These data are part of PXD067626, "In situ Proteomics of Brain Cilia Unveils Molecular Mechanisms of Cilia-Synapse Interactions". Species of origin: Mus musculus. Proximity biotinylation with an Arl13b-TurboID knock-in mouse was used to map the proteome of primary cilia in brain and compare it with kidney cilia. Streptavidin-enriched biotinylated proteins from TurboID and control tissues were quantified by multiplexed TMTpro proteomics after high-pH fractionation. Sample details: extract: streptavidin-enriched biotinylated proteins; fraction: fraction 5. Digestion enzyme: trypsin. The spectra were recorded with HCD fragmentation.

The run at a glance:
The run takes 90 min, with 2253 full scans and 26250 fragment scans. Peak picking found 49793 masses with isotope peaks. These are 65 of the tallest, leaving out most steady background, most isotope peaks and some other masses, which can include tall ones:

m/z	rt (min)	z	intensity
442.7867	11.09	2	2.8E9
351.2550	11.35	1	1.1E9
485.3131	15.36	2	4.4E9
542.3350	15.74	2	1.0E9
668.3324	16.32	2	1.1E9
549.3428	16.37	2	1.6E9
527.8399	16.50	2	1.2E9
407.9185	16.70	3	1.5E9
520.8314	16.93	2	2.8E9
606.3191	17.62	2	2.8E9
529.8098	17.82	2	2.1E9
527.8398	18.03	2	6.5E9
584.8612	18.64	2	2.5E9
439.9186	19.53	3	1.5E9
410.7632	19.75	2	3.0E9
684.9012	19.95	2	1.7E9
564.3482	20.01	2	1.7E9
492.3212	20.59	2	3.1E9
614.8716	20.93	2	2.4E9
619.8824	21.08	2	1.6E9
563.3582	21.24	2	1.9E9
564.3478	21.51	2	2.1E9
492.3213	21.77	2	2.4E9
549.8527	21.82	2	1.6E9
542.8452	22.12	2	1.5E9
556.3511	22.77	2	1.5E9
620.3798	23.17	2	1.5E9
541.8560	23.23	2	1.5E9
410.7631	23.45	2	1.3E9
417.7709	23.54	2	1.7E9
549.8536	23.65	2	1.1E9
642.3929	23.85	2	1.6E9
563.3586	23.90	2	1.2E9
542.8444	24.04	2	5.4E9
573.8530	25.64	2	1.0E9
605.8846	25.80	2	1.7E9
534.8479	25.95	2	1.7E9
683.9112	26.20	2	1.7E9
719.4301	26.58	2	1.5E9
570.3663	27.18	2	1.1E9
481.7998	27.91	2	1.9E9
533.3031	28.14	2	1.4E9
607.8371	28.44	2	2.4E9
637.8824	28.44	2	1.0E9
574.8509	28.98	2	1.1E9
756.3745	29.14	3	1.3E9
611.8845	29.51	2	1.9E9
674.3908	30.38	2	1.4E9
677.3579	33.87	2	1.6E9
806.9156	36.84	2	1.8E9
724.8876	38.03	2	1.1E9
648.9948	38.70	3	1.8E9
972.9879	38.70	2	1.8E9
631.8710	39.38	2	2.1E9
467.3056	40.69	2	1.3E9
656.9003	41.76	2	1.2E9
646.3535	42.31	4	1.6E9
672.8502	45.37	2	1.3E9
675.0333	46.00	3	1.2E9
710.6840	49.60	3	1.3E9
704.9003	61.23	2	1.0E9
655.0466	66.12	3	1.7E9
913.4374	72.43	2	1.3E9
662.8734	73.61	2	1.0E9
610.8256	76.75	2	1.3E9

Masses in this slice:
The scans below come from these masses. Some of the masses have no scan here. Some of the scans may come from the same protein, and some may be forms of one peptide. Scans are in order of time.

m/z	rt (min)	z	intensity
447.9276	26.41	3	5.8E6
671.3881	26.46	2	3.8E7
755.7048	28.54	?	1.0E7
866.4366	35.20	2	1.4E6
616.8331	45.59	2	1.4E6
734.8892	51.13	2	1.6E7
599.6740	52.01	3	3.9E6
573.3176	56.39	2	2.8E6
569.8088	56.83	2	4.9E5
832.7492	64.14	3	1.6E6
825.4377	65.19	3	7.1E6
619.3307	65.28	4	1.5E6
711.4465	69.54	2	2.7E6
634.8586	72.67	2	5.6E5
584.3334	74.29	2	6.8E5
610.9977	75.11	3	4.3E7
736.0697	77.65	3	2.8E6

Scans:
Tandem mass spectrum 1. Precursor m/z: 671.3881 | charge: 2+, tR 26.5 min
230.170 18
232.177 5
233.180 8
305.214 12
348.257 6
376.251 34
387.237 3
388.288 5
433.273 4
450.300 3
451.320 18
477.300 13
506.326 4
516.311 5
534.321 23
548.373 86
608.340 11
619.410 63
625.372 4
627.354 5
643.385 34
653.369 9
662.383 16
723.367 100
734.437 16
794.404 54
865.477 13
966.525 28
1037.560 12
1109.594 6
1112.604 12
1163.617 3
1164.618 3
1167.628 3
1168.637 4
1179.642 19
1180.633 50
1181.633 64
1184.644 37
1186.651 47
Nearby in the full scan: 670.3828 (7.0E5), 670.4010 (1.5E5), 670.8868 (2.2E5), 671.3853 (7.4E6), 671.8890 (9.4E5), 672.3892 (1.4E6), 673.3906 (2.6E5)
ID: (+304.21)-ATMDAPK(+304.21) (prob. 0.99)
From: Prolow-density lipoprotein receptor-related protein 1 (Lrp1, Q91ZX7)
Fragment assignments: 451.320 y1, 548.373 y2, 619.410 y3, 734.437 y4, 865.477 y5, 966.525 y6, 376.251 b1, 477.300 b2, 608.340 b3, 723.367 b4, 794.404 b5, 348.257 a1, 662.383 parent-18^2, 305.214 cleaved tag

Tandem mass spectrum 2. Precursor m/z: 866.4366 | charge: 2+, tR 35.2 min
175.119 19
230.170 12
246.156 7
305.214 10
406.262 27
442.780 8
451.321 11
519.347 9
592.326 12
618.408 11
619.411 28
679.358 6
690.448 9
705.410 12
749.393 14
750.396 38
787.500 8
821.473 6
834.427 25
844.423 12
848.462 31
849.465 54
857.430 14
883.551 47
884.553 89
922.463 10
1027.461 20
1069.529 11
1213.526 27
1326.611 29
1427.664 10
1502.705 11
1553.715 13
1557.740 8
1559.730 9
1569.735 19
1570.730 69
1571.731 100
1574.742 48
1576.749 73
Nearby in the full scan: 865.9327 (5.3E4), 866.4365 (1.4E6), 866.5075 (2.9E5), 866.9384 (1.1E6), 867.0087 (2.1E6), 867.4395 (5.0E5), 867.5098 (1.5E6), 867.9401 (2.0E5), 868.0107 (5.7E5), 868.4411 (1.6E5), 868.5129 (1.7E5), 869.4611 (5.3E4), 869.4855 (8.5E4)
ID: (+304.21)-TLGEC(+57.02)GFTSQTAR (prob. 0.99)
From: Elongin-B (Elob, P62869)
Fragment assignments: 175.119 y1, 246.156 y2, 1027.461 y9, 1213.526 y11, 1326.611 y12, 406.262 b1, 519.347 b2, 705.410 b4, 922.463 b6, 1069.529 b7, 1557.740 b12, 857.430 parent-18^2, 305.214 cleaved tag

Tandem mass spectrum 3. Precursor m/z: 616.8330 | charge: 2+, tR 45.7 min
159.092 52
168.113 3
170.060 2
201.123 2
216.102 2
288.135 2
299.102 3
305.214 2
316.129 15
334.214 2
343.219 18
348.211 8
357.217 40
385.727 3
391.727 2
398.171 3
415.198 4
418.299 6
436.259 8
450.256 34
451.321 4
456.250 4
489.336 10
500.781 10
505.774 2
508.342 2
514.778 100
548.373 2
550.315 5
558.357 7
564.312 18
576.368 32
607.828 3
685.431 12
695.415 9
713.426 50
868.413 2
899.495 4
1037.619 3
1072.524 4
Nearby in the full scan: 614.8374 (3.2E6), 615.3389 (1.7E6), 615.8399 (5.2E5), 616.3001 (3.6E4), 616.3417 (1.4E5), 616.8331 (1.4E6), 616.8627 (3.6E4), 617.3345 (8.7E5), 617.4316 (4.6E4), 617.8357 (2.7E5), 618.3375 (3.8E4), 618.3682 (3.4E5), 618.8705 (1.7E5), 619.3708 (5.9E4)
ID: (+304.21)-LASHWEVS (prob. 0.99)
From: Phosphatidylserine decarboxylase proenzyme, mitochondrial (Pisd, Q8BSF4)
Fragment assignments: 418.299 b1, 489.336 b2, 576.368 b3, 713.426 b4, 357.217 b4^2, 450.256 b5^2, 514.778 b6^2, 564.312 b7^2, 558.357 b3-18, 695.415 b4-18, 348.211 b4-18^2, 505.774 b6-18^2, 548.373 a3, 685.431 a4, 607.828 parent-18^2, 288.135 internal WE-28, 316.129 internal WE, 415.198 internal WEV, 159.092 imm W, 305.214 cleaved tag

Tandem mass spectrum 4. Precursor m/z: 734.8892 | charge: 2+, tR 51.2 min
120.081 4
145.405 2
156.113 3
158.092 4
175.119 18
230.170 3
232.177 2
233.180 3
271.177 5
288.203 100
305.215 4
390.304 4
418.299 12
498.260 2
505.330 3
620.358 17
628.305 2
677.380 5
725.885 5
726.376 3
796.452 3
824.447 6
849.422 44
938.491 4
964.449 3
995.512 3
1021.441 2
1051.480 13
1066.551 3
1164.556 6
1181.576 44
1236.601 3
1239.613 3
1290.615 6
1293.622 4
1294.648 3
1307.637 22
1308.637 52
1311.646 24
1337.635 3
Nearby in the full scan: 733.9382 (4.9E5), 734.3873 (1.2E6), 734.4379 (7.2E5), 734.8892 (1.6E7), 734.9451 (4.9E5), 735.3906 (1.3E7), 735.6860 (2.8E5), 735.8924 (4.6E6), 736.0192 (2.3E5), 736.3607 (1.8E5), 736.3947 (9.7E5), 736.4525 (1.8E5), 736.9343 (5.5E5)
ID: (+304.21)-LSDGFNGADLR (prob. 0.99)
From: 26S proteasome regulatory subunit 10B (Psmc6, P62334)
Fragment assignments: 175.119 y1, 288.203 y2, 849.422 y8, 964.449 y9, 1051.480 y10, 418.299 b1, 505.330 b2, 620.358 b3, 677.380 b4, 824.447 b5, 938.491 b6, 995.512 b7, 1066.551 b8, 1181.576 b9, 158.092 y1-17, 271.177 y2-17, 628.305 y6-17, 1164.556 b9-17, 390.304 a1, 796.452 a5, 725.885 parent-18^2, 726.376 parent-17^2, 120.081 imm F, 305.215 cleaved tag

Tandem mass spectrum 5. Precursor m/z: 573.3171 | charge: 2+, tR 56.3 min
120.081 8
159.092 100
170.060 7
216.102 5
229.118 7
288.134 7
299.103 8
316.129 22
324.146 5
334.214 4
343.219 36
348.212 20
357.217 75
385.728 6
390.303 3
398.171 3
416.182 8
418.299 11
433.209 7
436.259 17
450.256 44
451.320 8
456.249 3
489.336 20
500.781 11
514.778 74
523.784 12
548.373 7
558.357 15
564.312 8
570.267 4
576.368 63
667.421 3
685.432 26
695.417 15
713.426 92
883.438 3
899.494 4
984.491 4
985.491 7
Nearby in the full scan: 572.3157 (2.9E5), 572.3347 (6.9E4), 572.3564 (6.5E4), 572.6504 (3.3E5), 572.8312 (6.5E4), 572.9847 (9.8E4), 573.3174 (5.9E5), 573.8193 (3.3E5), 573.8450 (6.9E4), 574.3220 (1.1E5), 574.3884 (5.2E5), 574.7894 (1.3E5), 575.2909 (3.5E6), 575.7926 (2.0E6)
Against scan 3, this peptide measures about 87.03 Da lighter. Shared peaks include scan 3's b1, b2, b3, b4, b4^2, b5^2 and b6^2.
ID: (+304.21)-LASHWEV (prob. 0.99)
From: Phosphatidylserine decarboxylase proenzyme, mitochondrial (Pisd, Q8BSF4)
Fragment assignments: 433.209 y3, 570.267 y4, 418.299 b1, 489.336 b2, 576.368 b3, 713.426 b4, 357.217 b4^2, 450.256 b5^2, 514.778 b6^2, 229.118 y2-18, 558.357 b3-18, 695.417 b4-18, 348.212 b4-18^2, 390.303 a1, 548.373 a3, 685.432 a4, 564.312 parent-18^2, 288.134 internal WE-28, 316.129 internal WE, 324.146 internal HW, 159.092 imm W

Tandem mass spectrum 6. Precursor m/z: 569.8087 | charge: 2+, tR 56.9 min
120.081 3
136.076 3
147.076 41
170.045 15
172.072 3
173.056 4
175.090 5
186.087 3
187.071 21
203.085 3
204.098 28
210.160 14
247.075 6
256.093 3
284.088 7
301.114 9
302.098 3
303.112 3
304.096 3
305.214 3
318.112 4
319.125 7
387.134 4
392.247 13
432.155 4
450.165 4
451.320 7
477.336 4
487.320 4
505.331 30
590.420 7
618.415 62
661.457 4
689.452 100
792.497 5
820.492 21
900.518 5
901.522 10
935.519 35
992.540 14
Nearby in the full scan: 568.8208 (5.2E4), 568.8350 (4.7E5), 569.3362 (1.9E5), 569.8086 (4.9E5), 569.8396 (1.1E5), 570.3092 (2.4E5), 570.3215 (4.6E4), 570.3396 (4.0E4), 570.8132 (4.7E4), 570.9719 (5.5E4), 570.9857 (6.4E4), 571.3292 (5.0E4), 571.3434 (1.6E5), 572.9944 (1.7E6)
ID: (+304.21)-SLLAMDGQ (prob. 0.99)
From: Tyrosine-protein phosphatase non-receptor type 9 (Ptpn9, O35239)
Fragment assignments: 147.076 y1, 204.098 y2, 319.125 y3, 450.165 y4, 392.247 b1, 505.331 b2, 618.415 b3, 689.452 b4, 820.492 b5, 935.519 b6, 992.540 b7, 186.087 y2-18, 187.071 y2-17, 301.114 y3-18, 302.098 y3-17, 432.155 y4-18, 487.320 b2-18, 477.336 a2, 590.420 a3, 661.457 a4, 792.497 a5, 173.056 internal DG, 175.090 internal AM-28, 203.085 internal AM, 247.075 internal MD, 304.096 internal MDG, 318.112 internal AMD, 305.214 cleaved tag

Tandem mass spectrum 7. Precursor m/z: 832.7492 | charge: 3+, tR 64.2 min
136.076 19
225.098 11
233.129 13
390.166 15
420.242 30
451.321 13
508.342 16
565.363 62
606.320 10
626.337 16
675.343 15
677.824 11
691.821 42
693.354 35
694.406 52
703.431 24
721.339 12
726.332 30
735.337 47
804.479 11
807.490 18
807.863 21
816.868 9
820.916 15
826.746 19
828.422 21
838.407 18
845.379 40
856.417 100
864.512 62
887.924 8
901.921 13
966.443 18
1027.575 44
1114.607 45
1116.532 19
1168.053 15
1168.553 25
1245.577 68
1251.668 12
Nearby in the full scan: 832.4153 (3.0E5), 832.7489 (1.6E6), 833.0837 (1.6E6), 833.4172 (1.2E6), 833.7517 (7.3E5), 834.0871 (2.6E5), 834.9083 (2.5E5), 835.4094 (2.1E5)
ID: (+304.21)-DWSYPYEHSYGLEGGK(+304.21) (prob. 0.99)
From: Atlastin-2 (Atl2, Q6PA06)
Fragment assignments: 451.321 y1, 508.342 y2, 565.363 y3, 694.406 y4, 807.490 y5, 864.512 y6, 1027.575 y7, 1114.607 y8, 1251.668 y9, 626.337 y9^2, 820.916 y12^2, 420.242 b1, 606.320 b2, 693.354 b3, 856.417 b4, 1116.532 b6, 1245.577 b7, 691.821 b8^2, 735.337 b9^2, 816.868 b10^2, 845.379 b11^2, 901.921 b12^2, 966.443 b13^2, 675.343 b3-18, 838.407 b4-18, 726.332 b9-18^2, 807.863 b10-18^2, 828.422 a4, 826.746 parent-18^3, 225.098 internal HS, 390.166 internal PYE, 136.076 imm Y

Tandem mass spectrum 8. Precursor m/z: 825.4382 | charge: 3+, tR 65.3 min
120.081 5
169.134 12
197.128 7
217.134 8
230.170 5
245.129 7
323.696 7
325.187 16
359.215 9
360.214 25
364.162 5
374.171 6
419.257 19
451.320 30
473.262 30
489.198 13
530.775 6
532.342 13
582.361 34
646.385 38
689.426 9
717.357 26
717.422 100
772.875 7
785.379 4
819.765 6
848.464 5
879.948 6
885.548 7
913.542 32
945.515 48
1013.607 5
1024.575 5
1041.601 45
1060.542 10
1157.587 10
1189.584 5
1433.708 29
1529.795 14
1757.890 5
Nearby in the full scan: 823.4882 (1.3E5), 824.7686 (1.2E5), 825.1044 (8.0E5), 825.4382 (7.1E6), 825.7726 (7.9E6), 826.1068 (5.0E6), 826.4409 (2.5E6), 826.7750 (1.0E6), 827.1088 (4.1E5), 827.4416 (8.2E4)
ID: (+304.21)-NLNAPVQPFEDPEHMK(+304.21) (prob. 0.99)
From: Prolow-density lipoprotein receptor-related protein 1 (Lrp1, Q91ZX7)
Fragment assignments: 451.320 y1, 582.361 y2, 360.214 y3^2, 848.464 y4, 945.515 y5, 473.262 y5^2, 1060.542 y6, 530.775 y6^2, 1189.584 y7, 1433.708 y9, 717.357 y9^2, 1757.890 y12, 419.257 b1, 532.342 b2, 646.385 b3, 717.422 b4, 913.542 b6, 1041.601 b7, 1529.795 b11, 772.875 y10-17^2, 1024.575 b7-17, 689.426 a4, 885.548 a6, 1013.607 a7, 819.765 parent-17^3, 169.134 internal PV-28, 197.128 internal PV, 217.134 internal PF-28, 245.129 internal PF, 325.187 internal PVQ, 364.162 internal PEH, 374.171 internal PFE, 489.198 internal PFED, 120.081 imm F

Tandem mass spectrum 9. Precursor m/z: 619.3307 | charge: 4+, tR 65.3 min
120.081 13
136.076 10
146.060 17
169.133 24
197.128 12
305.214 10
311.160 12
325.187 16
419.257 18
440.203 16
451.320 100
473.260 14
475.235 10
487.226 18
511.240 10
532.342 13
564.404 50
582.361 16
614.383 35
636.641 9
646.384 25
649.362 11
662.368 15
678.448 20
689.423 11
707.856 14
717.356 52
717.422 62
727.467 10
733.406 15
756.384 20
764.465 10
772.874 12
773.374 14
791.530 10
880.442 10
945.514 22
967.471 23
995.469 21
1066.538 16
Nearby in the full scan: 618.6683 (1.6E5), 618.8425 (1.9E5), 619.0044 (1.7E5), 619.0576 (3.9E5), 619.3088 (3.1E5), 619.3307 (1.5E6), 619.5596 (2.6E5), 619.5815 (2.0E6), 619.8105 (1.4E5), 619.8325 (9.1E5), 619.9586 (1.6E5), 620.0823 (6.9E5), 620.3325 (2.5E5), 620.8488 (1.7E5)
The same neutral mass as scan 8, in a different charge state and at about the same time. Shared peaks include that scan's b2, b3, b4, y1, y2, y5, y5^2 and y9^2.
ID: (+304.21)-NLNAPVQPFEDPEHMK(+304.21) (prob. 0.99)
From: Prolow-density lipoprotein receptor-related protein 1 (Lrp1, Q91ZX7)
Fragment assignments: 451.320 y1, 582.361 y2, 945.514 y5, 473.260 y5^2, 717.356 y9^2, 419.257 b1, 532.342 b2, 646.384 b3, 717.422 b4, 772.874 y10-17^2, 689.423 a4, 169.133 internal PV-28, 197.128 internal PV, 325.187 internal PVQ, 120.081 imm F, 305.214 cleaved tag, 773.374 y10-17^2 iso1

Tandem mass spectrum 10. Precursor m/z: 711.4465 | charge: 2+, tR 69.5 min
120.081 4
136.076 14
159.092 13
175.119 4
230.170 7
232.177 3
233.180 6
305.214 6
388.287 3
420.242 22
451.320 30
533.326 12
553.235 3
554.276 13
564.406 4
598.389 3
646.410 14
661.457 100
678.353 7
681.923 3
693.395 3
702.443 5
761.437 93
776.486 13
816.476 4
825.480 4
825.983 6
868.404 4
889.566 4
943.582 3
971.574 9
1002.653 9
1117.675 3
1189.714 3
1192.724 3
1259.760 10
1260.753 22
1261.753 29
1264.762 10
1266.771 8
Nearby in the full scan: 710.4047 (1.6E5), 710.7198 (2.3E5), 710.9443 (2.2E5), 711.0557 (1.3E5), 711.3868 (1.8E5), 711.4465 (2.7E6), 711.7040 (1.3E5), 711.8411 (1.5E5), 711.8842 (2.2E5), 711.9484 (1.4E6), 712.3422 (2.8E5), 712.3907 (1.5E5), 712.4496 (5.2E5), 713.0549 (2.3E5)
ID: (+304.21)-DLLDPIK(+304.21) (prob. 0.99)
From: E3 ubiquitin-protein ligase MYCBP2 (Mycbp2, Q7TPH6)
Fragment assignments: 451.320 y1, 564.406 y2, 661.457 y3, 776.486 y4, 889.566 y5, 1002.653 y6, 420.242 b1, 533.326 b2, 646.410 b3, 761.437 b4, 971.574 b6, 943.582 a6, 702.443 parent-18^2, 305.214 cleaved tag

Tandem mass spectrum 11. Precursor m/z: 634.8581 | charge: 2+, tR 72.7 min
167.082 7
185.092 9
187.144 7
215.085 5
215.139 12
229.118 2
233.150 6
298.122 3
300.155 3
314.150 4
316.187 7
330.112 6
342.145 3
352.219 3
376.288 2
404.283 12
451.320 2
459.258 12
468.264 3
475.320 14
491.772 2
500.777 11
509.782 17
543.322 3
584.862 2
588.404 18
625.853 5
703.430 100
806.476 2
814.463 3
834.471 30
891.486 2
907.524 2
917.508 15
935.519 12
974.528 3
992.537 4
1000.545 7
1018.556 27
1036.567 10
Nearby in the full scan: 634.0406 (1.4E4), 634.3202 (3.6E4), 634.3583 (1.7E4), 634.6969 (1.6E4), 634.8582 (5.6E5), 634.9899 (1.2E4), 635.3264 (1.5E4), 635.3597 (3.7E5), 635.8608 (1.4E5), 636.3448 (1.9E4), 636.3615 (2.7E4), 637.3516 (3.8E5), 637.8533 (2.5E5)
ID: (+304.21)-VALDMTTLT (prob. 0.99)
From: 26S proteasome regulatory subunit 10B (Psmc6, P62334)
Fragment assignments: 233.150 y2, 404.283 b1, 475.320 b2, 588.404 b3, 703.430 b4, 834.471 b5, 935.519 b6, 1036.567 b7, 215.139 y2-18, 316.187 y3-18, 917.508 b6-18, 1018.556 b7-18, 376.288 a1, 806.476 a5, 907.524 a6, 625.853 parent-18^2, 229.118 internal LD, 300.155 internal ALD

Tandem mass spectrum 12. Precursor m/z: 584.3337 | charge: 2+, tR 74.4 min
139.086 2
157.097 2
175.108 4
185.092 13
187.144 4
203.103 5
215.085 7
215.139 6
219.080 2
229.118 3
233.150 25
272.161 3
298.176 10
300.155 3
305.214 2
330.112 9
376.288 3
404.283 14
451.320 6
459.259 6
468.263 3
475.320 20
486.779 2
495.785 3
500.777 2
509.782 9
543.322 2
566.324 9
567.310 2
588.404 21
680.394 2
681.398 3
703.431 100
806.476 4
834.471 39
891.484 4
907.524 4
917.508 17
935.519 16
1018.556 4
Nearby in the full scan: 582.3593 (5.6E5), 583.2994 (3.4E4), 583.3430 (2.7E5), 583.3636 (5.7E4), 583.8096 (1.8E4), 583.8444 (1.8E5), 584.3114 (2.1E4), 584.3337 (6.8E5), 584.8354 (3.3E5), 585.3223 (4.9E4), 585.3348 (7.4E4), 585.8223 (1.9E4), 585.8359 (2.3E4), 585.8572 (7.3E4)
Relative to scan 11, this peptide measures about 101.05 Da lighter. Shared peaks include that scan's b1, b2, b3, b4, b5 and b6.
ID: (+304.21)-VALDMTTL (prob. 0.99)
From: 26S proteasome regulatory subunit 10B (Psmc6, P62334)
Fragment assignments: 233.150 y2, 404.283 b1, 475.320 b2, 588.404 b3, 703.431 b4, 834.471 b5, 935.519 b6, 215.139 y2-18, 917.508 b6-18, 1018.556 b7-18, 376.288 a1, 806.476 a5, 907.524 a6, 175.108 internal TT-28, 185.092 internal TT-18, 203.103 internal TT, 229.118 internal LD, 300.155 internal ALD, 305.214 cleaved tag

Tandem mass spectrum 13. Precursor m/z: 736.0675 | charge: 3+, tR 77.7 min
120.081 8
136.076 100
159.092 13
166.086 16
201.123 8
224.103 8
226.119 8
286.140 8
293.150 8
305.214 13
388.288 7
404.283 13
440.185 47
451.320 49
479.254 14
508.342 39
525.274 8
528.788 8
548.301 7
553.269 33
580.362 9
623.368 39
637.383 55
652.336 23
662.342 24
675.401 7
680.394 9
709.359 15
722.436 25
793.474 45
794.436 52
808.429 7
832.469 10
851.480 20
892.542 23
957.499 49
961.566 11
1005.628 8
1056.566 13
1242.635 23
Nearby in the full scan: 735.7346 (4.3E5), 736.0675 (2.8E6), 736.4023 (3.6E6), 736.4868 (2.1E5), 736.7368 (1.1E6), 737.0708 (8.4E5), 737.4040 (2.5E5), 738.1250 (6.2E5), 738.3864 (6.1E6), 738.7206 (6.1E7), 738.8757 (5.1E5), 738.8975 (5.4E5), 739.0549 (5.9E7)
ID: none found

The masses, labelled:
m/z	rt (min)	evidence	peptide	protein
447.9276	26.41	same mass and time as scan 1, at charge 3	(+304.21)-ATMDAPK(+304.21)	Lrp1
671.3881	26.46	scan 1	(+304.21)-ATMDAPK(+304.21)	Lrp1
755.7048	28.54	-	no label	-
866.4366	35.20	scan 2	(+304.21)-TLGEC(+57.02)GFTSQTAR	Elob
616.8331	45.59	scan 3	(+304.21)-LASHWEVS	Pisd
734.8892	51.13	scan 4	(+304.21)-LSDGFNGADLR	Psmc6
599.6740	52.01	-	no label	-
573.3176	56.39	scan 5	(+304.21)-LASHWEV	Pisd
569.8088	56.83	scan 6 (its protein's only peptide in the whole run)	(+304.21)-SLLAMDGQ	Ptpn9 (rests on one peptide)
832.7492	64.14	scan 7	(+304.21)-DWSYPYEHSYGLEGGK(+304.21)	Atl2
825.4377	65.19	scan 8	(+304.21)-NLNAPVQPFEDPEHMK(+304.21)	Lrp1
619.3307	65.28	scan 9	(+304.21)-NLNAPVQPFEDPEHMK(+304.21)	Lrp1
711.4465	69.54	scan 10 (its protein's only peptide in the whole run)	(+304.21)-DLLDPIK(+304.21)	Mycbp2 (rests on one peptide)
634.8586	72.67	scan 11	(+304.21)-VALDMTTLT	Psmc6
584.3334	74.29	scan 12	(+304.21)-VALDMTTL	Psmc6
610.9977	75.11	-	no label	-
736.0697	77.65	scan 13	no label	-

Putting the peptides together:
- Scans 1, 8 and 9: 2 peptides of Prolow-density lipoprotein receptor-related protein 1 (Lrp1, Q91ZX7). These scans cover residues 20-26 and 2220-2235 of its 4545 residues.
- Scans 3 and 5: 2 peptides of Phosphatidylserine decarboxylase proenzyme, mitochondrial (Pisd, Q8BSF4). These scans cover residues 99-106 of its 406 residues.
- Scans 4, 11 and 12: 3 peptides of 26S proteasome regulatory subunit 10B (Psmc6, P62334). These scans cover residues 98-106 and 334-344 of its 389 residues.